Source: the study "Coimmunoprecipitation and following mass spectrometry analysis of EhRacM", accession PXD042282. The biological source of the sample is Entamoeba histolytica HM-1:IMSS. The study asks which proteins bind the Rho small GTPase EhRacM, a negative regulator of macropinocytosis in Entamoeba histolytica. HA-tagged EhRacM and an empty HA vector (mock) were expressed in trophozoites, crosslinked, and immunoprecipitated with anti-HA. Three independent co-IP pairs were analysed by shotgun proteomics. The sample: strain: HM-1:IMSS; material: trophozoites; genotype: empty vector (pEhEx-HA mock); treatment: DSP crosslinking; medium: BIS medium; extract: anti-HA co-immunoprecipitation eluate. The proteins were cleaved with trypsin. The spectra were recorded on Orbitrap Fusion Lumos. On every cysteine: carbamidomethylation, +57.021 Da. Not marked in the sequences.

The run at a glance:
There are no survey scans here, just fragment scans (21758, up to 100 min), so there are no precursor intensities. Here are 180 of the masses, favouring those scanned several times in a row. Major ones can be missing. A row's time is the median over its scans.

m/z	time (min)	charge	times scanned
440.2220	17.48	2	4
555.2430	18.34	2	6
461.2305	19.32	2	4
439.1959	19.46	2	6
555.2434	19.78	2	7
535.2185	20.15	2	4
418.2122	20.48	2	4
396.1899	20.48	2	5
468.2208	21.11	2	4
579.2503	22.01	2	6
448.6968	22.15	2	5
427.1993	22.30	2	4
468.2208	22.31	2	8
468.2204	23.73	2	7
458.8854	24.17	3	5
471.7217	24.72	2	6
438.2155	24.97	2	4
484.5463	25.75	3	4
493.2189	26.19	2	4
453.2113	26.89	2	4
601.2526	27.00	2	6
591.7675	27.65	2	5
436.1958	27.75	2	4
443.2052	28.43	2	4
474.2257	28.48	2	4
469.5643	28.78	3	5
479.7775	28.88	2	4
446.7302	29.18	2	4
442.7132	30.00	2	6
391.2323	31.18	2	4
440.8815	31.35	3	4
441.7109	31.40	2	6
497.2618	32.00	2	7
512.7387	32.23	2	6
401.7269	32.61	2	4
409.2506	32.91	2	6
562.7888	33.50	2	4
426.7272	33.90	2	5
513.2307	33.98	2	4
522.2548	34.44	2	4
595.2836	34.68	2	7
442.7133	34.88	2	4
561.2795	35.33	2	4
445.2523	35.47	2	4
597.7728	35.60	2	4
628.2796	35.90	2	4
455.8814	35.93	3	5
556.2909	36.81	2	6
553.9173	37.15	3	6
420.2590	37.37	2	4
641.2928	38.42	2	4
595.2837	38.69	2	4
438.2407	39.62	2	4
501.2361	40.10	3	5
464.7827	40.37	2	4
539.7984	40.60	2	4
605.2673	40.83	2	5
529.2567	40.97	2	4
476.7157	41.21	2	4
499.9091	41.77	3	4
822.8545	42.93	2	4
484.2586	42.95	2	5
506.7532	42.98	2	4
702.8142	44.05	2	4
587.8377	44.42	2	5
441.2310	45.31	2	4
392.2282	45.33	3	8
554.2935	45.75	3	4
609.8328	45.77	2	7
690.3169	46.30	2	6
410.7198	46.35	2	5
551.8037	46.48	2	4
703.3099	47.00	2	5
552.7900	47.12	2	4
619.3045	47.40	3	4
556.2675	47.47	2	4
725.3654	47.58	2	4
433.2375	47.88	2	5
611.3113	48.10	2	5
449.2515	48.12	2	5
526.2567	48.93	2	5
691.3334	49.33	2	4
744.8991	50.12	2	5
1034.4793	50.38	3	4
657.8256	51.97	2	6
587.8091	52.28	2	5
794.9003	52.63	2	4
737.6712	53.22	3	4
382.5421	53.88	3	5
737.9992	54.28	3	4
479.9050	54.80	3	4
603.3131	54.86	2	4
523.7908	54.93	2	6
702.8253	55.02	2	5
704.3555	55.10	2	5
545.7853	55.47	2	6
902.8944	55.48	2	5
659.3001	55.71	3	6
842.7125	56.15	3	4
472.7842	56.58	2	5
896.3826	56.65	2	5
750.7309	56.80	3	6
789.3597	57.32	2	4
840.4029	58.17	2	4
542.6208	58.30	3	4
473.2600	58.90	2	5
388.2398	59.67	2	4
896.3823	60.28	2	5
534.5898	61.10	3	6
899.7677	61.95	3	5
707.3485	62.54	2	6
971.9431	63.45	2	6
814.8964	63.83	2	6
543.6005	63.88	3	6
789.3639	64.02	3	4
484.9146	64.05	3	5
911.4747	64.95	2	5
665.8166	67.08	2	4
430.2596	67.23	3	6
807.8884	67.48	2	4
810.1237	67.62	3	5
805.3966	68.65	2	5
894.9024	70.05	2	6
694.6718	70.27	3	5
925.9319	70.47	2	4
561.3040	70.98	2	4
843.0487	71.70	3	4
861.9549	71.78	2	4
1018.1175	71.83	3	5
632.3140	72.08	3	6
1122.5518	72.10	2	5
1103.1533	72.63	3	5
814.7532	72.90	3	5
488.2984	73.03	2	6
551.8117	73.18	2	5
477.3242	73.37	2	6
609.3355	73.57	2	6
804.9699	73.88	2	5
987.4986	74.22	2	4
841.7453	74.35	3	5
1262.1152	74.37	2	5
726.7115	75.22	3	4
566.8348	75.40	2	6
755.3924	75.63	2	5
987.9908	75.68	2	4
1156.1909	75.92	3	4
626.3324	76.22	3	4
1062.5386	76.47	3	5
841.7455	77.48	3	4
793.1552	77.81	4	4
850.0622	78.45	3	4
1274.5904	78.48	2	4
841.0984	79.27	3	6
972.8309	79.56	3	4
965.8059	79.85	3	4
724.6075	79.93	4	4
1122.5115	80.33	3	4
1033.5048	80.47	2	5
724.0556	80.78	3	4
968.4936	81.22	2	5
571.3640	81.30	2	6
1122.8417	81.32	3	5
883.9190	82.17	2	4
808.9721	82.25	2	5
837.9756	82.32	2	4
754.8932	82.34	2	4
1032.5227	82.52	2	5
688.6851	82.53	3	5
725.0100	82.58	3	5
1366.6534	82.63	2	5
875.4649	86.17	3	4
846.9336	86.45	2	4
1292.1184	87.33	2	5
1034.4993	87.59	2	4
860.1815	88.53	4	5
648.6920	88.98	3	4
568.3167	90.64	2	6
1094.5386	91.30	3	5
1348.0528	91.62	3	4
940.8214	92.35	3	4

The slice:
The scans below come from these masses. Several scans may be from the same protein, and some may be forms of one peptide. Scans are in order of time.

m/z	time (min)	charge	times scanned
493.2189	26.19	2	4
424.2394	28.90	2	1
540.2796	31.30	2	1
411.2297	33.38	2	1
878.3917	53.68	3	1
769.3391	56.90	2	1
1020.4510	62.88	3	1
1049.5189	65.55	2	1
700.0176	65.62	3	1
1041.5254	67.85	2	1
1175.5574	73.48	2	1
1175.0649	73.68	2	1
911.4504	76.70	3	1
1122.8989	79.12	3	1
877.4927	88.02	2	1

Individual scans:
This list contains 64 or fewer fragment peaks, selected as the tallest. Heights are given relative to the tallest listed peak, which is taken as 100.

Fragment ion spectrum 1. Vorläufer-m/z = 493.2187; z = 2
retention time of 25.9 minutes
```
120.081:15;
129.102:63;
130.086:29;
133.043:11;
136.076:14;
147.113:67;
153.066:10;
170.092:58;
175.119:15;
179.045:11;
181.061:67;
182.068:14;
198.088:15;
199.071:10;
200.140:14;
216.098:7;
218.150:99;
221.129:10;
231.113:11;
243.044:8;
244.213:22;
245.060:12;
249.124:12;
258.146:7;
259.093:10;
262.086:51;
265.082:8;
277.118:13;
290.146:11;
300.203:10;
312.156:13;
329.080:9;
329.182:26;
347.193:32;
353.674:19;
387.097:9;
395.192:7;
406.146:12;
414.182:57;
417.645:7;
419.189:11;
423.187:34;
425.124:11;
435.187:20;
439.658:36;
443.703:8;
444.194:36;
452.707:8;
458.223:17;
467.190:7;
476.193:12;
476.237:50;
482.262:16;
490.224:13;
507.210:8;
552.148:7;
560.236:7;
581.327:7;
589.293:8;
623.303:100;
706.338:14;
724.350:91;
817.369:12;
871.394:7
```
Best hit: NM(+15.99)TFEEAK
Estimated confidence: almost certain, 99%
Next best: -
From: proteasome endopeptidase complex (EHI_024470, C4M0I9)
Annotation:
```
120.081:15 = immonium F;
129.102:63 = y1-H2O+;
130.086:29 = y1-NH3+;
133.043:11 = ?;
136.076:14 = ?;
147.113:67 = y1+;
153.066:10 = ?;
170.092:58 = ?;
175.119:15 = ?;
179.045:11 = ?;
181.061:67 = ?;
182.068:14 = ?;
198.088:15 = b2-CH4SO+;
199.071:10 = ?;
200.140:14 = y2-H2O+;
216.098:7 = ?;
218.150:99 = y2+;
221.129:10 = internal TF-CO;
231.113:11 = internal TF-H2O;
243.044:8 = ?;
244.213:22 = ?;
245.060:12 = b2-NH3+;
249.124:12 = internal TF;
258.146:7 = ?;
259.093:10 = internal EE;
262.086:51 = b2+;
265.082:8 = ?;
277.118:13 = internal FE;
290.146:11 = ?;
300.203:10 = ?;
312.156:13 = y5++;
329.080:9 = ?;
329.182:26 = y3-H2O+;
347.193:32 = y3+;
353.674:19 = y6-H2O++;
387.097:9 = ?;
395.192:7 = ?;
406.146:12 = ?;
414.182:57 = ?;
417.645:7 = ?;
419.189:11 = ?;
423.187:34 = ?;
425.124:11 = ?;
435.187:20 = ?;
439.658:36 = ?;
443.703:8 = ?;
444.194:36 = ?;
452.707:8 = ?;
458.223:17 = y4-H2O+;
467.190:7 = ?;
476.193:12 = ?;
476.237:50 = y4+;
482.262:16 = ?;
490.224:13 = ?;
507.210:8 = internal TFEE;
552.148:7 = ?;
560.236:7 = ?;
581.327:7 = ?;
589.293:8 = ?;
623.303:100 = y5+;
706.338:14 = y6-H2O+;
724.350:91 = y6+;
817.369:12 = ?;
871.394:7 = y7+
```

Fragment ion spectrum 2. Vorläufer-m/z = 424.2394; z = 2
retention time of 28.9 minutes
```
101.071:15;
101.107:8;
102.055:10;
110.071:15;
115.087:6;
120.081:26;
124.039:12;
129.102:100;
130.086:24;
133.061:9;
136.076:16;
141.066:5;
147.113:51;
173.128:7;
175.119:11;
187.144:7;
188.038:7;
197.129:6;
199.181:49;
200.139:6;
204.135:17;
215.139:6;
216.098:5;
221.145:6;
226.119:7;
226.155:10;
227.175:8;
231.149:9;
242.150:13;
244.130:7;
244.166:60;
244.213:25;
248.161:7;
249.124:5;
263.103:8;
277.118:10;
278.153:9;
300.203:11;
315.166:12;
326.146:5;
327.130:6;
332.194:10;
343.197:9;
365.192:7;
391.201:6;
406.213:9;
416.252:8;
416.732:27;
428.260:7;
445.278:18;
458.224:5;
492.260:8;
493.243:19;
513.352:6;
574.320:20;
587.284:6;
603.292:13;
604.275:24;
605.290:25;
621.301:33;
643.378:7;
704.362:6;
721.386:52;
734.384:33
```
Best hit: ILQSGAMK
Estimated confidence: almost certain, 99%
Next best: -
From: proteasome endopeptidase complex (EHI_024470, C4M0I9)
Annotation:
```
101.071:15 = immonium Q;
101.107:8 = immonium K;
102.055:10 = ?;
110.071:15 = ?;
115.087:6 = ?;
120.081:26 = ?;
124.039:12 = ?;
129.102:100 = y1-H2O+;
130.086:24 = y1-NH3+;
133.061:9 = ?;
136.076:16 = ?;
141.066:5 = ?;
147.113:51 = y1+;
173.128:7 = ?;
175.119:11 = ?;
187.144:7 = ?;
188.038:7 = ?;
197.129:6 = ?;
199.181:49 = a2+;
200.139:6 = ?;
204.135:17 = ?;
215.139:6 = ?;
216.098:5 = internal SGA;
221.145:6 = ?;
226.119:7 = ?;
226.155:10 = ?;
227.175:8 = b2+;
231.149:9 = ?;
242.150:13 = ?;
244.130:7 = ?;
244.166:60 = ?;
244.213:25 = ?;
248.161:7 = ?;
249.124:5 = ?;
263.103:8 = ?;
277.118:10 = ?;
278.153:9 = y2+;
300.203:11 = ?;
315.166:12 = ?;
326.146:5 = ?;
327.130:6 = ?;
332.194:10 = ?;
343.197:9 = ?;
365.192:7 = ?;
391.201:6 = ?;
406.213:9 = y4+;
416.252:8 = ?;
416.732:27 = ?;
428.260:7 = ?;
445.278:18 = ?;
458.224:5 = ?;
492.260:8 = ?;
493.243:19 = y5+;
513.352:6 = ?;
574.320:20 = ?;
587.284:6 = ?;
603.292:13 = y6-H2O+;
604.275:24 = y6-NH3+;
605.290:25 = ?;
621.301:33 = y6+;
643.378:7 = ?;
704.362:6 = ?;
721.386:52 = ?;
734.384:33 = y7+
```

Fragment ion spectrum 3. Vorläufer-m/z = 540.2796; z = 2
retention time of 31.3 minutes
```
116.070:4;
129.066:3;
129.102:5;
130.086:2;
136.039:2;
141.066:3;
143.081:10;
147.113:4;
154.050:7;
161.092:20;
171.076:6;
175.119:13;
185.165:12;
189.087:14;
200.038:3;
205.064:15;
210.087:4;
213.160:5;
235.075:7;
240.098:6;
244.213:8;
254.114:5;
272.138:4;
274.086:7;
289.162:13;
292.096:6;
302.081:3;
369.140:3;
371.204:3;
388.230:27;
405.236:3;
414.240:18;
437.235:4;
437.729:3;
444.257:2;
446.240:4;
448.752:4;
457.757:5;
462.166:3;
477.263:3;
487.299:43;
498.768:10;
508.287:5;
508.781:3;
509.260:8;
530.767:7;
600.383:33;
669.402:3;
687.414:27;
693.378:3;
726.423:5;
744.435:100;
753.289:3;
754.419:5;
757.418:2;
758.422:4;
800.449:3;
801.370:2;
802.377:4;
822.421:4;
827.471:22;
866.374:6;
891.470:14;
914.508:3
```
Best hit: TSM(+15.99)GSIVVNR
Estimated confidence: almost certain, 99%
Next best: -
From: proteasome endopeptidase complex (EHI_024470, C4M0I9)
Annotation:
```
116.070:4 = ?;
129.066:3 = ?;
129.102:5 = ?;
130.086:2 = ?;
136.039:2 = ?;
141.066:3 = ?;
143.081:10 = ?;
147.113:4 = ?;
154.050:7 = ?;
161.092:20 = a2+;
171.076:6 = b2-H2O+;
175.119:13 = y1+;
185.165:12 = internal IV-CO;
189.087:14 = b2+;
200.038:3 = ?;
205.064:15 = internal M(+15.99)G;
210.087:4 = ?;
213.160:5 = internal IV;
235.075:7 = internal SM(+15.99);
240.098:6 = ?;
244.213:8 = ?;
254.114:5 = ?;
272.138:4 = y2-NH3+;
274.086:7 = internal SM(+15.99)G-H2O;
289.162:13 = y2+;
292.096:6 = internal SM(+15.99)G;
302.081:3 = ?;
369.140:3 = ?;
371.204:3 = y3-NH3+;
388.230:27 = y3+;
405.236:3 = ?;
414.240:18 = y8-CH4SO++;
437.235:4 = y8-H2O++;
437.729:3 = y8-NH3++;
444.257:2 = ?;
446.240:4 = y8++;
448.752:4 = ?;
457.757:5 = ?;
462.166:3 = b5-H2O+;
477.263:3 = ?;
487.299:43 = y4+;
498.768:10 = ?;
508.287:5 = ?;
508.781:3 = ?;
509.260:8 = ?;
530.767:7 = ?;
600.383:33 = y5+;
669.402:3 = y6-H2O+;
687.414:27 = y6+;
693.378:3 = ?;
726.423:5 = y7-H2O+;
744.435:100 = y7+;
753.289:3 = ?;
754.419:5 = ?;
757.418:2 = ?;
758.422:4 = ?;
800.449:3 = ?;
801.370:2 = ?;
802.377:4 = ?;
822.421:4 = ?;
827.471:22 = y8-CH4SO+;
866.374:6 = ?;
891.470:14 = y8+;
914.508:3 = y9-CH4SO+
```

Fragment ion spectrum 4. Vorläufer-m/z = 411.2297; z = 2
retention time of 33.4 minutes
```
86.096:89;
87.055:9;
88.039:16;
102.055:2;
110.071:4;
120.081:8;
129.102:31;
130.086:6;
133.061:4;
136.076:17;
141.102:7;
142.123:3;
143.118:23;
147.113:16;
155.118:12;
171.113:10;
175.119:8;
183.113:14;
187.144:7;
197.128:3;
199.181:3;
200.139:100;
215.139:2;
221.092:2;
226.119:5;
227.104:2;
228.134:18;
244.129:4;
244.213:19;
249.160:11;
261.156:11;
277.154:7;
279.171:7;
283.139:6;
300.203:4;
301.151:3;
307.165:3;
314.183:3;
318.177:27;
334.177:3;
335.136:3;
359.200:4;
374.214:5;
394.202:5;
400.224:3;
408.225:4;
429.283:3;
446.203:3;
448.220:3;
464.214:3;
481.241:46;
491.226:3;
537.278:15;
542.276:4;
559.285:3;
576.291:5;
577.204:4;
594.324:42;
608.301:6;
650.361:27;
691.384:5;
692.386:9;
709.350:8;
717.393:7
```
Best hit: NIIYGNK
Estimated confidence: almost certain, 99%
Next best: -
From: proteasome endopeptidase complex (EHI_024470, C4M0I9)
Annotation:
```
86.096:89 = immonium L/I;
87.055:9 = a1+;
88.039:16 = ?;
102.055:2 = ?;
110.071:4 = ?;
120.081:8 = ?;
129.102:31 = y1-H2O+;
130.086:6 = y1-NH3+;
133.061:4 = ?;
136.076:17 = immonium Y;
141.102:7 = ?;
142.123:3 = ?;
143.118:23 = ?;
147.113:16 = y1+;
155.118:12 = ?;
171.113:10 = ?;
175.119:8 = ?;
183.113:14 = ?;
187.144:7 = ?;
197.128:3 = ?;
199.181:3 = ?;
200.139:100 = a2+;
215.139:2 = ?;
221.092:2 = internal YG;
226.119:5 = ?;
227.104:2 = ?;
228.134:18 = b2+;
244.129:4 = y2-NH3+;
244.213:19 = ?;
249.160:11 = internal IY-CO;
261.156:11 = y2+;
277.154:7 = internal IY;
279.171:7 = ?;
283.139:6 = ?;
300.203:4 = ?;
301.151:3 = y3-NH3+;
307.165:3 = ?;
314.183:3 = ?;
318.177:27 = y3+;
334.177:3 = internal IYG;
335.136:3 = internal YGN;
359.200:4 = ?;
374.214:5 = ?;
394.202:5 = ?;
400.224:3 = ?;
408.225:4 = ?;
429.283:3 = ?;
446.203:3 = ?;
448.220:3 = internal IYGN;
464.214:3 = y4-NH3+;
481.241:46 = y4+;
491.226:3 = ?;
537.278:15 = ?;
542.276:4 = ?;
559.285:3 = ?;
576.291:5 = ?;
577.204:4 = ?;
594.324:42 = y5+;
608.301:6 = ?;
650.361:27 = ?;
691.384:5 = ?;
692.386:9 = ?;
709.350:8 = ?;
717.393:7 = ?
```

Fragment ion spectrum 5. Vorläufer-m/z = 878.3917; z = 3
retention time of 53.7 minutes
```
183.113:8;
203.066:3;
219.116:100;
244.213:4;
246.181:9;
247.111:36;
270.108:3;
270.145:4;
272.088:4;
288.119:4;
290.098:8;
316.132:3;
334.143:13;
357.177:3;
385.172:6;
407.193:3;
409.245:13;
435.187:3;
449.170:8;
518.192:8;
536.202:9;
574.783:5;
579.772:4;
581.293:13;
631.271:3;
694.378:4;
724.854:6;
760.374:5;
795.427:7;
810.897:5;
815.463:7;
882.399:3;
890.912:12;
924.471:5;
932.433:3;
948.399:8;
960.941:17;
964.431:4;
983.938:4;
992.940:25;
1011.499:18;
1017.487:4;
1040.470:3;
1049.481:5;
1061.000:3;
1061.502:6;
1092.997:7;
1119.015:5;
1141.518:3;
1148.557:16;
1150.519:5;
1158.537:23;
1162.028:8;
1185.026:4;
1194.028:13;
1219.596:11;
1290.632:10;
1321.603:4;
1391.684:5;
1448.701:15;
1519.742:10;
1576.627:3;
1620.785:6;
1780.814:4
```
Best hit: M(+15.99)VSDSIGM(+15.99)CTAGTAAHSETIGDYVK
Estimated confidence: almost certain, 99%
Next best: -
From: proteasome endopeptidase complex (EHI_024470, C4M0I9)
Annotation:
```
183.113:8 = b2-CH4SO+;
203.066:3 = internal SD;
219.116:100 = a2+;
244.213:4 = ?;
246.181:9 = y2+;
247.111:36 = b2+;
270.108:3 = ?;
270.145:4 = b3-CH4SO+;
272.088:4 = internal SDS-H2O;
288.119:4 = ?;
290.098:8 = internal SDS;
316.132:3 = b3-H2O+;
334.143:13 = b3+;
357.177:3 = ?;
385.172:6 = b4-CH4SO+;
407.193:3 = ?;
409.245:13 = y3+;
435.187:3 = internal GDYV;
449.170:8 = b4+;
518.192:8 = b5-H2O+;
536.202:9 = b5+;
574.783:5 = y10++;
579.772:4 = ?;
581.293:13 = y5+;
631.271:3 = b6-H2O+;
694.378:4 = y6+;
724.854:6 = y14++;
760.374:5 = y15++;
795.427:7 = y7+;
810.897:5 = y16++;
815.463:7 = ?;
882.399:3 = y17-NH3++;
890.912:12 = y17++;
924.471:5 = y8+;
932.433:3 = y18-CH4SO++;
948.399:8 = ?;
960.941:17 = y19-CH4SO++;
964.431:4 = y18++;
983.938:4 = y19-H2O++;
992.940:25 = y19++;
1011.499:18 = y9+;
1017.487:4 = y20-CH4SO++;
1040.470:3 = y20-H2O++;
1049.481:5 = y20++;
1061.000:3 = y21-CH4SO++;
1061.502:6 = y21-CH4SO++ isotope;
1092.997:7 = y21++;
1119.015:5 = ?;
1141.518:3 = ?;
1148.557:16 = y10+;
1150.519:5 = y22++;
1158.537:23 = ?;
1162.028:8 = y23-CH4SO++;
1185.026:4 = y23-H2O++;
1194.028:13 = y23++;
1219.596:11 = y11+;
1290.632:10 = y12+;
1321.603:4 = ?;
1391.684:5 = y13+;
1448.701:15 = y14+;
1519.742:10 = y15+;
1576.627:3 = ?;
1620.785:6 = y16+;
1780.814:4 = y17+
```

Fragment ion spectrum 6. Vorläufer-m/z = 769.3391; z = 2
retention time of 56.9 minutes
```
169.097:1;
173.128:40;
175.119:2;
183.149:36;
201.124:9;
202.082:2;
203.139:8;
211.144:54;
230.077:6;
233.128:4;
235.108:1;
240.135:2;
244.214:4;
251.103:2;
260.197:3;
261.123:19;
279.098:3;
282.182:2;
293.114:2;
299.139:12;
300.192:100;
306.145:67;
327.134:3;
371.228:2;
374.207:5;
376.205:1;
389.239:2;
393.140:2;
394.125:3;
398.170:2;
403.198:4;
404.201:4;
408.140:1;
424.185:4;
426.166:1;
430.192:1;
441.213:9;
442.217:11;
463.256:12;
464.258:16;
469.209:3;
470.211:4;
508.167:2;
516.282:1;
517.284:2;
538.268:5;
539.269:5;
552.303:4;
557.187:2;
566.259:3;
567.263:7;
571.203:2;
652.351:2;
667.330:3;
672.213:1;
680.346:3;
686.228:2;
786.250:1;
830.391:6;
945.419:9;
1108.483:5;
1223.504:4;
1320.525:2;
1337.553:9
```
Best hit: SINDYDYDYEIK
Estimated confidence: almost certain, 99%
Next best: -
From: Uncharacterized protein (EHI_069510, C4LWN9)
Annotation:
```
169.097:1 = ?;
173.128:40 = a2+;
175.119:2 = ?;
183.149:36 = ?;
201.124:9 = b2+;
202.082:2 = ?;
203.139:8 = ?;
211.144:54 = ?;
230.077:6 = ?;
233.128:4 = ?;
235.108:1 = ?;
240.135:2 = ?;
244.214:4 = ?;
251.103:2 = ?;
260.197:3 = y2+;
261.123:19 = ?;
279.098:3 = ?;
282.182:2 = ?;
293.114:2 = ?;
299.139:12 = ?;
300.192:100 = ?;
306.145:67 = ?;
327.134:3 = ?;
371.228:2 = y3-H2O+;
374.207:5 = ?;
376.205:1 = ?;
389.239:2 = y3+;
393.140:2 = ?;
394.125:3 = ?;
398.170:2 = ?;
403.198:4 = ?;
404.201:4 = ?;
408.140:1 = ?;
424.185:4 = ?;
426.166:1 = ?;
430.192:1 = b4+;
441.213:9 = ?;
442.217:11 = ?;
463.256:12 = ?;
464.258:16 = ?;
469.209:3 = ?;
470.211:4 = ?;
508.167:2 = ?;
516.282:1 = ?;
517.284:2 = ?;
538.268:5 = ?;
539.269:5 = ?;
552.303:4 = y4+;
557.187:2 = ?;
566.259:3 = ?;
567.263:7 = ?;
571.203:2 = ?;
652.351:2 = ?;
667.330:3 = y5+;
672.213:1 = ?;
680.346:3 = ?;
686.228:2 = ?;
786.250:1 = ?;
830.391:6 = y6+;
945.419:9 = y7+;
1108.483:5 = y8+;
1223.504:4 = y9+;
1320.525:2 = y10-NH3+;
1337.553:9 = y10+
```

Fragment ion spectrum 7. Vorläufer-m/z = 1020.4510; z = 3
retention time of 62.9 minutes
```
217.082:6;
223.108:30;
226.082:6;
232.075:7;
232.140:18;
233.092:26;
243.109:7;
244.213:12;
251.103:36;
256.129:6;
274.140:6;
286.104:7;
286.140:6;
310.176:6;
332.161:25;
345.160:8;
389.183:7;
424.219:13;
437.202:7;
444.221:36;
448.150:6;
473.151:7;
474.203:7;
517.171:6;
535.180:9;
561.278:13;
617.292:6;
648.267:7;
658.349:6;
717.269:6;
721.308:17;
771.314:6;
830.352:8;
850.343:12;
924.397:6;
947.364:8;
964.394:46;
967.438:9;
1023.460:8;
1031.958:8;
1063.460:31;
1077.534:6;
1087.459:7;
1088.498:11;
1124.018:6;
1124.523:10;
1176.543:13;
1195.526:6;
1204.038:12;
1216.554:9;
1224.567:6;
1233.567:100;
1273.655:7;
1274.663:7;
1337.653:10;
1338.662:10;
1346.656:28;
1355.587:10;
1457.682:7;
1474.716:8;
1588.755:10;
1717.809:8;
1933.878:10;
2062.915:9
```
Best hit: YSVSSECAIESEENQIGLVNECHNYK
Estimated confidence: almost certain, 99%
Next best: -
From: Uncharacterized protein (EHI_069510, C4LWN9)
Annotation:
```
217.082:6 = internal SE;
223.108:30 = a2+;
226.082:6 = ?;
232.075:7 = internal CA;
232.140:18 = ?;
233.092:26 = b2-H2O+;
243.109:7 = internal NQ;
244.213:12 = ?;
251.103:36 = b2+;
256.129:6 = internal SVS-H2O;
274.140:6 = internal SVS;
286.104:7 = ?;
286.140:6 = ?;
310.176:6 = y2+;
332.161:25 = b3-H2O+;
345.160:8 = internal CAI;
389.183:7 = ?;
424.219:13 = y3+;
437.202:7 = b4+;
444.221:36 = ?;
448.150:6 = internal SECA;
473.151:7 = ?;
474.203:7 = internal ECAI;
517.171:6 = ?;
535.180:9 = ?;
561.278:13 = y4+;
617.292:6 = y10++;
648.267:7 = ?;
658.349:6 = ?;
717.269:6 = ?;
721.308:17 = y5+;
771.314:6 = ?;
830.352:8 = ?;
850.343:12 = y6+;
924.397:6 = ?;
947.364:8 = y7-NH3+;
964.394:46 = y7+;
967.438:9 = y16++;
1023.460:8 = ?;
1031.958:8 = y17++;
1063.460:31 = y8+;
1077.534:6 = ?;
1087.459:7 = ?;
1088.498:11 = y18++;
1124.018:6 = y19++;
1124.523:10 = y19++ isotope;
1176.543:13 = y9+;
1195.526:6 = y20-NH3++;
1204.038:12 = y20++;
1216.554:9 = y10-NH3+;
1224.567:6 = ?;
1233.567:100 = y10+;
1273.655:7 = ?;
1274.663:7 = ?;
1337.653:10 = ?;
1338.662:10 = ?;
1346.656:28 = y11+;
1355.587:10 = y23++;
1457.682:7 = y12-NH3+;
1474.716:8 = y12+;
1588.755:10 = y13+;
1717.809:8 = y14+;
1933.878:10 = y16+;
2062.915:9 = y17+
```
Probable co-eluting peptide: LGTETTVLM(+15.99)QQYTLPDGR (2+), giving y2+ 232.140, y4+ 444.221, y6+ 658.349, y9+ 1077.534, y10+ 1224.567, y11+ 1337.653

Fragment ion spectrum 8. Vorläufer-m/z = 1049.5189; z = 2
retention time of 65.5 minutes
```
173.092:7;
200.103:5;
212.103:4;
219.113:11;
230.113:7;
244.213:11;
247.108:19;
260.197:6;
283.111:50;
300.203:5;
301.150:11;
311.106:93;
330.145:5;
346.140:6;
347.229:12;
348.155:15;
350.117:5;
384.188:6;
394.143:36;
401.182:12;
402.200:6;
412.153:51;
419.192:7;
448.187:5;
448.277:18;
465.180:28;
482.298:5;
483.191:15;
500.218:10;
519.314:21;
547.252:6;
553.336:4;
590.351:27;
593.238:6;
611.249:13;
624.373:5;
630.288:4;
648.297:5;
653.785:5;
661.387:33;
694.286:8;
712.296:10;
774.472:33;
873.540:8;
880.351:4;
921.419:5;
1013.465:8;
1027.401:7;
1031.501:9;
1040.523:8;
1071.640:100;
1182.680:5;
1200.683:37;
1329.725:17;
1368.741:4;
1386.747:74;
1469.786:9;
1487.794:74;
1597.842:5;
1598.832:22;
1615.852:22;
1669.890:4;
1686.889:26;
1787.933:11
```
Best hit: M(+15.99)YTAQTGEEPTVLAAATSIK
Estimated confidence: almost certain, 99%
Next best: -
From: proteasome endopeptidase complex (EHI_024470, C4M0I9)
Annotation:
```
173.092:7 = internal TA;
200.103:5 = internal AQ;
212.103:4 = internal QT-H2O;
219.113:11 = ?;
230.113:7 = internal QT;
244.213:11 = ?;
247.108:19 = b2-CH4SO+;
260.197:6 = y2+;
283.111:50 = a2+;
300.203:5 = ?;
301.150:11 = internal TAQ;
311.106:93 = b2+;
330.145:5 = ?;
346.140:6 = ?;
347.229:12 = y3+;
348.155:15 = b3-CH4SO+;
350.117:5 = ?;
384.188:6 = ?;
394.143:36 = b3-H2O+;
401.182:12 = ?;
402.200:6 = internal TAQT;
412.153:51 = b3+;
419.192:7 = b4-CH4SO+;
448.187:5 = ?;
448.277:18 = y4+;
465.180:28 = b4-H2O+;
482.298:5 = internal PTVLA;
483.191:15 = b4+;
500.218:10 = ?;
519.314:21 = y5+;
547.252:6 = b5-CH4SO+;
553.336:4 = internal PTVLAA;
590.351:27 = y6+;
593.238:6 = b5-H2O+;
611.249:13 = b5+;
624.373:5 = ?;
630.288:4 = ?;
648.297:5 = b6-CH4SO+;
653.785:5 = ?;
661.387:33 = y7+;
694.286:8 = b6-H2O+;
712.296:10 = b6+;
774.472:33 = y8+;
873.540:8 = y9+;
880.351:4 = b8-H2O+;
921.419:5 = ?;
1013.465:8 = ?;
1027.401:7 = b9+;
1031.501:9 = ?;
1040.523:8 = p-H2O++;
1071.640:100 = y11+;
1182.680:5 = y12-H2O+;
1200.683:37 = y12+;
1329.725:17 = y13+;
1368.741:4 = y14-H2O+;
1386.747:74 = y14+;
1469.786:9 = y15-H2O+;
1487.794:74 = y15+;
1597.842:5 = y16-H2O+;
1598.832:22 = y16-NH3+;
1615.852:22 = y16+;
1669.890:4 = ?;
1686.889:26 = y17+;
1787.933:11 = y18+
```

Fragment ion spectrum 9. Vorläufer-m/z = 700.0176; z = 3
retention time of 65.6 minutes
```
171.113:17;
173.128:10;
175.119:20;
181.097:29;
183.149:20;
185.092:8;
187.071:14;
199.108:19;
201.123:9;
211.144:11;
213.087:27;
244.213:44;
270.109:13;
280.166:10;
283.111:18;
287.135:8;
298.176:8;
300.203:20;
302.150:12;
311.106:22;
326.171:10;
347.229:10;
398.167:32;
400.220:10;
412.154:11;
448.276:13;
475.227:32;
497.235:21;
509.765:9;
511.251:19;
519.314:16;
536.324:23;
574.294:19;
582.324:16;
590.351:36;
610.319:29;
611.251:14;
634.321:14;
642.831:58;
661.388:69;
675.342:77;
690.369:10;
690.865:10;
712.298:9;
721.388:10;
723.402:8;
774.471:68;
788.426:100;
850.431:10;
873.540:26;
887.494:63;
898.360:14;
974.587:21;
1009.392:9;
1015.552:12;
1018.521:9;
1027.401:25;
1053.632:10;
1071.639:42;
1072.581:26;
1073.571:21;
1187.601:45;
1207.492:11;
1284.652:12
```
Same neutral mass as scan 8, at another charge and at about the same time. The peaks in common include that scan's y3+, y4+, y5+, y6+, y7+, y8+, y9+ and y11+.
Best hit: M(+15.99)YTAQTGEEPTVLAAATSIK
Estimated confidence: almost certain, 99%
Next best: -
From: proteasome endopeptidase complex (EHI_024470, C4M0I9)
Annotation:
```
171.113:17 = ?;
173.128:10 = ?;
175.119:20 = ?;
181.097:29 = ?;
183.149:20 = ?;
185.092:8 = ?;
187.071:14 = ?;
199.108:19 = ?;
201.123:9 = ?;
211.144:11 = ?;
213.087:27 = ?;
244.213:44 = ?;
270.109:13 = ?;
280.166:10 = internal PTV-H2O;
283.111:18 = a2+;
287.135:8 = internal QTG;
298.176:8 = internal PTV;
300.203:20 = ?;
302.150:12 = ?;
311.106:22 = b2+;
326.171:10 = ?;
347.229:10 = y3+;
398.167:32 = ?;
400.220:10 = ?;
412.154:11 = b3+;
448.276:13 = y4+;
475.227:32 = ?;
497.235:21 = ?;
509.765:9 = ?;
511.251:19 = ?;
519.314:16 = y5+;
536.324:23 = y11++;
574.294:19 = ?;
582.324:16 = ?;
590.351:36 = y6+;
610.319:29 = ?;
611.251:14 = b5+;
634.321:14 = ?;
642.831:58 = ?;
661.388:69 = y7+;
675.342:77 = ?;
690.369:10 = ?;
690.865:10 = ?;
712.298:9 = b6+;
721.388:10 = ?;
723.402:8 = ?;
774.471:68 = y8+;
788.426:100 = ?;
850.431:10 = ?;
873.540:26 = y9+;
887.494:63 = ?;
898.360:14 = b8+;
974.587:21 = y10+;
1009.392:9 = b9-H2O+;
1015.552:12 = ?;
1018.521:9 = ?;
1027.401:25 = b9+;
1053.632:10 = y11-H2O+;
1071.639:42 = y11+;
1072.581:26 = ?;
1073.571:21 = ?;
1187.601:45 = ?;
1207.492:11 = b11-H2O+;
1284.652:12 = ?
```

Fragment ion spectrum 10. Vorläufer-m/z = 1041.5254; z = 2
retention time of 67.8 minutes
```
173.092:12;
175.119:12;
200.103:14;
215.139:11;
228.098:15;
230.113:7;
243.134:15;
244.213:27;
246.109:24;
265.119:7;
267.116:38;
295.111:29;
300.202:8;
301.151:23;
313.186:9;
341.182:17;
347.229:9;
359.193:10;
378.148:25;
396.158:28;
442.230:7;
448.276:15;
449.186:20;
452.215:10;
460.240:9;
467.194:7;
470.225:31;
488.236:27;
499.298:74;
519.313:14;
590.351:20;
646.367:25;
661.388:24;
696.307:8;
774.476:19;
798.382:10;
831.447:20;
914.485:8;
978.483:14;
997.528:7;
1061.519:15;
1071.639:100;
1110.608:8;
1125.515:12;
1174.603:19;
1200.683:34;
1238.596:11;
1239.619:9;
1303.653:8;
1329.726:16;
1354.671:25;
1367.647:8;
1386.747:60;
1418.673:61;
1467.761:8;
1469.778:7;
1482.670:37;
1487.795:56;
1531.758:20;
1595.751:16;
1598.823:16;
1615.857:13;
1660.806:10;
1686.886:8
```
Against scan 8, this peptide measures about 15.99 Da lighter. The peaks in common include that scan's y8+, y11+, y12+, y13+, y14+, y15+, y16+ and y17+. Moved by the same mass: that scan's b2+ to 295.111, b3+ to 396.158, b4+ to 467.194, b6+ to 696.307.
Best hit: MYTAQTGEEPTVLAAATSIK
Estimated confidence: almost certain, 99%
Next best: -
From: proteasome endopeptidase complex (EHI_024470, C4M0I9)
Annotation:
```
173.092:12 = internal TA;
175.119:12 = ?;
200.103:14 = internal AQ;
215.139:11 = ?;
228.098:15 = ?;
230.113:7 = internal QT;
243.134:15 = ?;
244.213:27 = ?;
246.109:24 = ?;
265.119:7 = internal YT;
267.116:38 = a2+;
295.111:29 = b2+;
300.202:8 = ?;
301.151:23 = internal TAQ;
313.186:9 = ?;
341.182:17 = ?;
347.229:9 = y3+;
359.193:10 = ?;
378.148:25 = b3-H2O+;
396.158:28 = b3+;
442.230:7 = ?;
448.276:15 = y4+;
449.186:20 = b4-H2O+;
452.215:10 = ?;
460.240:9 = ?;
467.194:7 = b4+;
470.225:31 = ?;
488.236:27 = ?;
499.298:74 = ?;
519.313:14 = y5+;
590.351:20 = y6+;
646.367:25 = ?;
661.388:24 = y7+;
696.307:8 = b6+;
774.476:19 = y8+;
798.382:10 = ?;
831.447:20 = ?;
914.485:8 = ?;
978.483:14 = ?;
997.528:7 = ?;
1061.519:15 = ?;
1071.639:100 = y11+;
1110.608:8 = ?;
1125.515:12 = ?;
1174.603:19 = ?;
1200.683:34 = y12+;
1238.596:11 = ?;
1239.619:9 = ?;
1303.653:8 = ?;
1329.726:16 = y13+;
1354.671:25 = ?;
1367.647:8 = ?;
1386.747:60 = y14+;
1418.673:61 = ?;
1467.761:8 = ?;
1469.778:7 = y15-H2O+;
1482.670:37 = ?;
1487.795:56 = y15+;
1531.758:20 = ?;
1595.751:16 = ?;
1598.823:16 = y16-NH3+;
1615.857:13 = y16+;
1660.806:10 = ?;
1686.886:8 = y17+
```

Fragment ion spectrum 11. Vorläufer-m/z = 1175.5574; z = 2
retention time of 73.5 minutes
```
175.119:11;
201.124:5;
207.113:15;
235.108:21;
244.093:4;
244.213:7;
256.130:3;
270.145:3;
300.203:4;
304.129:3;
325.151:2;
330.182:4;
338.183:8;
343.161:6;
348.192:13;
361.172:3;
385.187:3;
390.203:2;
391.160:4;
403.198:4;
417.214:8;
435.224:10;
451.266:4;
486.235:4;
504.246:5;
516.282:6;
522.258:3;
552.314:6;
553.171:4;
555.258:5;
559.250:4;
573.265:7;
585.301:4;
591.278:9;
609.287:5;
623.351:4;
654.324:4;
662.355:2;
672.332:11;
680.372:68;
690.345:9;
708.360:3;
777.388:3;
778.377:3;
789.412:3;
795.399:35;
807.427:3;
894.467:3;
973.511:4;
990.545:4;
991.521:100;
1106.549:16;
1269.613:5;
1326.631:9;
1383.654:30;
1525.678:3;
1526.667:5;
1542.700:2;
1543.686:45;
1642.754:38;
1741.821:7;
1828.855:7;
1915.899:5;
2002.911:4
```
Best hit: SFLSSSVVCGGYDPVN(+0.98)GATLYR
Estimated confidence: almost certain, 99%
Next best: -
From: proteasome endopeptidase complex (EHI_024470, C4M0I9)
Annotation:
```
175.119:11 = y1+;
201.124:5 = internal LS;
207.113:15 = a2+;
235.108:21 = b2+;
244.093:4 = internal N(+0.98)GA;
244.213:7 = ?;
256.130:3 = ?;
270.145:3 = ?;
300.203:4 = ?;
304.129:3 = ?;
325.151:2 = ?;
330.182:4 = b3-H2O+;
338.183:8 = y2+;
343.161:6 = internal VN(+0.98)GA;
348.192:13 = b3+;
361.172:3 = internal SSSV;
385.187:3 = ?;
390.203:2 = ?;
391.160:4 = ?;
403.198:4 = ?;
417.214:8 = b4-H2O+;
435.224:10 = b4+;
451.266:4 = y3+;
486.235:4 = ?;
504.246:5 = b5-H2O+;
516.282:6 = ?;
522.258:3 = b5+;
552.314:6 = y4+;
553.171:4 = ?;
555.258:5 = ?;
559.250:4 = ?;
573.265:7 = ?;
585.301:4 = ?;
591.278:9 = b6-H2O+;
609.287:5 = b6+;
623.351:4 = y5+;
654.324:4 = ?;
662.355:2 = y6-H2O+;
672.332:11 = ?;
680.372:68 = y6+;
690.345:9 = b7-H2O+;
708.360:3 = b7+;
777.388:3 = y7-H2O+;
778.377:3 = y7-NH3+;
789.412:3 = b8-H2O+;
795.399:35 = y7+;
807.427:3 = b8+;
894.467:3 = y8+;
973.511:4 = y9-H2O+;
990.545:4 = ?;
991.521:100 = y9+;
1106.549:16 = y10+;
1269.613:5 = y11+;
1326.631:9 = y12+;
1383.654:30 = y13+;
1525.678:3 = y14-H2O+;
1526.667:5 = y14-NH3+;
1542.700:2 = ?;
1543.686:45 = y14+;
1642.754:38 = y15+;
1741.821:7 = y16+;
1828.855:7 = y17+;
1915.899:5 = y18+;
2002.911:4 = y19+
```

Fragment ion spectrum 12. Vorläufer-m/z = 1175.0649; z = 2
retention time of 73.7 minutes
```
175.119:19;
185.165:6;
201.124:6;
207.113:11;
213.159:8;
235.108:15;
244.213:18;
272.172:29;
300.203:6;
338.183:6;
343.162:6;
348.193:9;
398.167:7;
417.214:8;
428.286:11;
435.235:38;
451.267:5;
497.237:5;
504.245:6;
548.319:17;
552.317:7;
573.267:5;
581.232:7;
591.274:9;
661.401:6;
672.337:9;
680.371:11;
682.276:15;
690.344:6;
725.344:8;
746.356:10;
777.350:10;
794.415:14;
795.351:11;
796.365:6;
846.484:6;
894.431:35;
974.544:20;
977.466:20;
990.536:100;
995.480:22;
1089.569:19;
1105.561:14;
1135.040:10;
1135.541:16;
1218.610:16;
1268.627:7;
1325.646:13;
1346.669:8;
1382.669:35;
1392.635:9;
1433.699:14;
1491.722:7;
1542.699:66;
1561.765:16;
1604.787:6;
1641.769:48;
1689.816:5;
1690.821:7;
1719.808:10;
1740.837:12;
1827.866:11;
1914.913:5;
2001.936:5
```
Against scan 11, the neutral mass is about 0.98 Da lighter. The peaks in common include scan 11's b2+, b3+, y1+, y2+, y3+, y4+ and y6+. Shifted by that mass: scan 11's y7+ to 794.415, y9+ to 990.536, y10+ to 1105.561, y11+ to 1268.627, y12+ to 1325.646.
Best hit: SFLSSSVVCGGYDPVNGATLYR
Estimated confidence: almost certain, 99%
Next best: -
From: proteasome endopeptidase complex (EHI_024470, C4M0I9)
Annotation:
```
175.119:19 = y1+;
185.165:6 = ?;
201.124:6 = internal LS;
207.113:11 = a2+;
213.159:8 = ?;
235.108:15 = b2+;
244.213:18 = ?;
272.172:29 = ?;
300.203:6 = ?;
338.183:6 = y2+;
343.162:6 = ?;
348.193:9 = b3+;
398.167:7 = ?;
417.214:8 = b4-H2O+;
428.286:11 = ?;
435.235:38 = ?;
451.267:5 = y3+;
497.237:5 = ?;
504.245:6 = b5-H2O+;
548.319:17 = ?;
552.317:7 = y4+;
573.267:5 = ?;
581.232:7 = ?;
591.274:9 = b6-H2O+;
661.401:6 = ?;
672.337:9 = ?;
680.371:11 = y6+;
682.276:15 = ?;
690.344:6 = b7-H2O+;
725.344:8 = ?;
746.356:10 = ?;
777.350:10 = ?;
794.415:14 = y7+;
795.351:11 = ?;
796.365:6 = ?;
846.484:6 = ?;
894.431:35 = ?;
974.544:20 = ?;
977.466:20 = ?;
990.536:100 = y9+;
995.480:22 = ?;
1089.569:19 = ?;
1105.561:14 = y10+;
1135.040:10 = ?;
1135.541:16 = ?;
1218.610:16 = ?;
1268.627:7 = y11+;
1325.646:13 = y12+;
1346.669:8 = ?;
1382.669:35 = y13+;
1392.635:9 = ?;
1433.699:14 = ?;
1491.722:7 = ?;
1542.699:66 = y14+;
1561.765:16 = ?;
1604.787:6 = ?;
1641.769:48 = y15+;
1689.816:5 = ?;
1690.821:7 = ?;
1719.808:10 = ?;
1740.837:12 = y16+;
1827.866:11 = y17+;
1914.913:5 = y18+;
2001.936:5 = y19+
```

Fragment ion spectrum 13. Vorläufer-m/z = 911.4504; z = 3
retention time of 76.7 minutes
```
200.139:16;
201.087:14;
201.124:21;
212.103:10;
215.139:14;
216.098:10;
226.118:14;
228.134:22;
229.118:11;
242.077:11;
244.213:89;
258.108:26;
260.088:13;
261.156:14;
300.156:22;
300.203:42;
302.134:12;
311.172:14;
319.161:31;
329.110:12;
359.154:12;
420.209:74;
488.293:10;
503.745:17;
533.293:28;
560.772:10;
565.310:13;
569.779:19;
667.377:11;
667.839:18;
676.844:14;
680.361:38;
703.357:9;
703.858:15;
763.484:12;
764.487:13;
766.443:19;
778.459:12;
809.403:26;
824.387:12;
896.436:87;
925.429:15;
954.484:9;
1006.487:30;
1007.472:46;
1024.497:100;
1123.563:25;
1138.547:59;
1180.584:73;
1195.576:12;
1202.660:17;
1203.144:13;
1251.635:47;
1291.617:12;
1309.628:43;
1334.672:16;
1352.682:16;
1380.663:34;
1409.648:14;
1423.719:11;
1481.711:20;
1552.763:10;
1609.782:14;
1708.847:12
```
Best hit: DGSSGGIIHTVNITAEGVQSEFITGDK
Estimated confidence: almost certain, 99%
Next best: -
From: proteasome endopeptidase complex (EHI_024470, C4M0I9)
Annotation:
```
200.139:16 = internal NI-CO;
201.087:14 = internal AE;
201.124:21 = internal TV;
212.103:10 = ?;
215.139:14 = internal IT;
216.098:10 = internal QS;
226.118:14 = ?;
228.134:22 = internal NI;
229.118:11 = ?;
242.077:11 = b3-H2O+;
244.213:89 = ?;
258.108:26 = internal AEG;
260.088:13 = b3+;
261.156:14 = ?;
300.156:22 = ?;
300.203:42 = ?;
302.134:12 = y3-NH3+;
311.172:14 = ?;
319.161:31 = y3+;
329.110:12 = b4-H2O+;
359.154:12 = internal TAEG;
420.209:74 = y4+;
488.293:10 = ?;
503.745:17 = ?;
533.293:28 = y5+;
560.772:10 = b12-H2O++;
565.310:13 = ?;
569.779:19 = b12++;
667.377:11 = ?;
667.839:18 = b14-H2O++;
676.844:14 = b14++;
680.361:38 = y6+;
703.357:9 = b15-H2O++;
703.858:15 = b15-H2O++ isotope;
763.484:12 = ?;
764.487:13 = ?;
766.443:19 = ?;
778.459:12 = ?;
809.403:26 = y7+;
824.387:12 = b9+;
896.436:87 = y8+;
925.429:15 = b10+;
954.484:9 = ?;
1006.487:30 = b11-H2O+;
1007.472:46 = y9-NH3+;
1024.497:100 = b11+;
1123.563:25 = y10+;
1138.547:59 = b12+;
1180.584:73 = y11+;
1195.576:12 = ?;
1202.660:17 = ?;
1203.144:13 = ?;
1251.635:47 = b13+;
1291.617:12 = y12-H2O+;
1309.628:43 = y12+;
1334.672:16 = b14-H2O+;
1352.682:16 = b14+;
1380.663:34 = y13+;
1409.648:14 = ?;
1423.719:11 = b15+;
1481.711:20 = y14+;
1552.763:10 = b16+;
1609.782:14 = b17+;
1708.847:12 = b18+
```

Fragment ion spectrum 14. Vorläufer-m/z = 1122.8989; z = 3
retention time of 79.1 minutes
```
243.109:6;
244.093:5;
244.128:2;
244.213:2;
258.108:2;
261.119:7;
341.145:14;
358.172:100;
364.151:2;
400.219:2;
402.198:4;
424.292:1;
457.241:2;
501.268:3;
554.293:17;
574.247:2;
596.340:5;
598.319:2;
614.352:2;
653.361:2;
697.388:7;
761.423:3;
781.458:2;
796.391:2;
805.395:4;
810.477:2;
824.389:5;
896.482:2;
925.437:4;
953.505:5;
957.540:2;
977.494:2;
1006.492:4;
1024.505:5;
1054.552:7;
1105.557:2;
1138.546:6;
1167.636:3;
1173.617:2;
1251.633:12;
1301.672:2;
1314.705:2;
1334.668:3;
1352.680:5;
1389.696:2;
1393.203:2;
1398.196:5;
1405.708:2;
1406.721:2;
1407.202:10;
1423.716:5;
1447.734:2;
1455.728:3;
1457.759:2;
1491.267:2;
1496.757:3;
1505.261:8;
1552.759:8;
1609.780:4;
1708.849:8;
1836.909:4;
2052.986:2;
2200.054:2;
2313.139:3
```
Compared with scan 13, this peptide measures about 634.35 Da heavier. The peaks in common include that scan's b11+, b12+, b13+, b14+, b15+, b16+, b17+ and b18+. Moved by the same mass: scan 13's y3+ to 953.505 (y9+ here), y4+ to 1054.552 (y10+ here), y5+ to 1167.636 (y11+ here), y6+ to 1314.705 (y12+ here).
Best hit: DGSSGGIIHTVNITAEGVQSEFITGDKVPVPQN
Estimated confidence: almost certain, 99%
Next best: -
From: proteasome endopeptidase complex (EHI_024470, C4M0I9)
Annotation:
```
243.109:6 = y2-H2O+;
244.093:5 = y2-NH3+;
244.128:2 = internal DK;
244.213:2 = ?;
258.108:2 = internal AEG;
261.119:7 = y2+;
341.145:14 = y3-NH3+;
358.172:100 = y3+;
364.151:2 = internal SEF;
400.219:2 = internal NITA;
402.198:4 = internal TGDK;
424.292:1 = internal KVPV;
457.241:2 = y4+;
501.268:3 = ?;
554.293:17 = y5+;
574.247:2 = b7+;
596.340:5 = ?;
598.319:2 = ?;
614.352:2 = ?;
653.361:2 = y6+;
697.388:7 = ?;
761.423:3 = ?;
781.458:2 = y7+;
796.391:2 = b17-H2O++;
805.395:4 = b17++;
810.477:2 = ?;
824.389:5 = b9+;
896.482:2 = y8+;
925.437:4 = b10+;
953.505:5 = y9+;
957.540:2 = ?;
977.494:2 = ?;
1006.492:4 = b11-H2O+;
1024.505:5 = b11+;
1054.552:7 = y10+;
1105.557:2 = ?;
1138.546:6 = b12+;
1167.636:3 = y11+;
1173.617:2 = ?;
1251.633:12 = b13+;
1301.672:2 = ?;
1314.705:2 = y12+;
1334.668:3 = b14-H2O+;
1352.680:5 = b14+;
1389.696:2 = ?;
1393.203:2 = ?;
1398.196:5 = b28-H2O++;
1405.708:2 = b15-H2O+;
1406.721:2 = b15-H2O+ isotope;
1407.202:10 = b28++;
1423.716:5 = b15+;
1447.734:2 = ?;
1455.728:3 = b29++;
1457.759:2 = ?;
1491.267:2 = ?;
1496.757:3 = b30-NH3++;
1505.261:8 = b30++;
1552.759:8 = b16+;
1609.780:4 = b17+;
1708.849:8 = b18+;
1836.909:4 = b19+;
2052.986:2 = b21+;
2200.054:2 = b22+;
2313.139:3 = b23+
```

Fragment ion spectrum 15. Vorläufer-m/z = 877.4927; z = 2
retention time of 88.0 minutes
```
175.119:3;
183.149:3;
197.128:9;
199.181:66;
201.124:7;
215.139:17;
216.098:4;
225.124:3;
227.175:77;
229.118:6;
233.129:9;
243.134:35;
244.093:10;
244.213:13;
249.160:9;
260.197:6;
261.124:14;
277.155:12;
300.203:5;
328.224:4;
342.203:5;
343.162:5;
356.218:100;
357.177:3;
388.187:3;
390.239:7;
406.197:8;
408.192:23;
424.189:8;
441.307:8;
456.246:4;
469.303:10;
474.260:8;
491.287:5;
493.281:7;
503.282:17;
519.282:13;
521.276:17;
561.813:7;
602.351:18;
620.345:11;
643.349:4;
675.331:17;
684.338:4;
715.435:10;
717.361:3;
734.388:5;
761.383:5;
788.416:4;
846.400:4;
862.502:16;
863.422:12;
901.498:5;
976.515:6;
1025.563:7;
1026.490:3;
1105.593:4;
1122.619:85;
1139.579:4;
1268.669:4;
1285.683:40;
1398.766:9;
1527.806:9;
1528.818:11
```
Best hit: ILEIYPYFIVNEIK
Estimated confidence: almost certain, 99%
Next best: -
From: Uncharacterized protein (EHI_069510, C4LWN9)
Annotation:
```
175.119:3 = ?;
183.149:3 = ?;
197.128:9 = ?;
199.181:66 = a2+;
201.124:7 = ?;
215.139:17 = internal LE-CO;
216.098:4 = internal NE-CO;
225.124:3 = internal LE-H2O;
227.175:77 = b2+;
229.118:6 = ?;
233.129:9 = internal YP-CO;
243.134:35 = internal LE;
244.093:10 = internal NE;
244.213:13 = ?;
249.160:9 = internal IY-CO;
260.197:6 = y2+;
261.124:14 = internal YP;
277.155:12 = internal IY;
300.203:5 = ?;
328.224:4 = a3+;
342.203:5 = ?;
343.162:5 = internal VNE;
356.218:100 = b3+;
357.177:3 = internal NEI;
388.187:3 = internal EIY-H2O;
390.239:7 = ?;
406.197:8 = internal EIY;
408.192:23 = internal PYF;
424.189:8 = internal YPY;
441.307:8 = a4+;
456.246:4 = internal IVNE;
469.303:10 = b4+;
474.260:8 = ?;
491.287:5 = ?;
493.281:7 = ?;
503.282:17 = y4+;
519.282:13 = internal LEIY;
521.276:17 = internal PYFI;
561.813:7 = y9++;
602.351:18 = y5+;
620.345:11 = internal PYFIV;
643.349:4 = y10++;
675.331:17 = ?;
684.338:4 = ?;
715.435:10 = y6+;
717.361:3 = ?;
734.388:5 = internal PYFIVN;
761.383:5 = ?;
788.416:4 = ?;
846.400:4 = ?;
862.502:16 = y7+;
863.422:12 = ?;
901.498:5 = ?;
976.515:6 = ?;
1025.563:7 = y8+;
1026.490:3 = ?;
1105.593:4 = y9-NH3+;
1122.619:85 = y9+;
1139.579:4 = ?;
1268.669:4 = ?;
1285.683:40 = y10+;
1398.766:9 = y11+;
1527.806:9 = y12+;
1528.818:11 = y12+ isotope
```

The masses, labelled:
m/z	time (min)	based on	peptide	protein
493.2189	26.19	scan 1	NM(+15.99)TFEEAK	proteasome endopeptidase complex (C4M0I9)
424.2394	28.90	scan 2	ILQSGAMK	proteasome endopeptidase complex (C4M0I9)
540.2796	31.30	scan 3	TSM(+15.99)GSIVVNR	proteasome endopeptidase complex (C4M0I9)
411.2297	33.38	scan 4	NIIYGNK	proteasome endopeptidase complex (C4M0I9)
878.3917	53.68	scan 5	M(+15.99)VSDSIGM(+15.99)CTAGTAAHSETIGDYVK	proteasome endopeptidase complex (C4M0I9)
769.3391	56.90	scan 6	SINDYDYDYEIK	Uncharacterized protein (C4LWN9)
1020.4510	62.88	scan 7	YSVSSECAIESEENQIGLVNECHNYK	Uncharacterized protein (C4LWN9)
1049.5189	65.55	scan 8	M(+15.99)YTAQTGEEPTVLAAATSIK	proteasome endopeptidase complex (C4M0I9)
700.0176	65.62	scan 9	M(+15.99)YTAQTGEEPTVLAAATSIK	proteasome endopeptidase complex (C4M0I9)
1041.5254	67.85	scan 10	MYTAQTGEEPTVLAAATSIK	proteasome endopeptidase complex (C4M0I9)
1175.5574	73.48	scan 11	SFLSSSVVCGGYDPVN(+0.98)GATLYR	proteasome endopeptidase complex (C4M0I9)
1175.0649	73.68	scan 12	SFLSSSVVCGGYDPVNGATLYR	proteasome endopeptidase complex (C4M0I9)
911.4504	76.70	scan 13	DGSSGGIIHTVNITAEGVQSEFITGDK	proteasome endopeptidase complex (C4M0I9)
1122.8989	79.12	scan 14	DGSSGGIIHTVNITAEGVQSEFITGDKVPVPQN	proteasome endopeptidase complex (C4M0I9)
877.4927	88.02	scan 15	ILEIYPYFIVNEIK	Uncharacterized protein (C4LWN9)

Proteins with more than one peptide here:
- Scans 1, 2, 3, 4, 5, 8, 9, 10, 11, 12, 13 and 14: 9 peptides of proteasome endopeptidase complex (EHI_024470, C4M0I9). These scans cover residues 34-43, 50-74, 79-135, 160-167 and 181-213 of its 213 residues.
- Scans 6, 7 and 15: 3 peptides of Uncharacterized protein (EHI_069510, C4LWN9). These scans cover residues 60-73 and 86-123 of its 149 residues.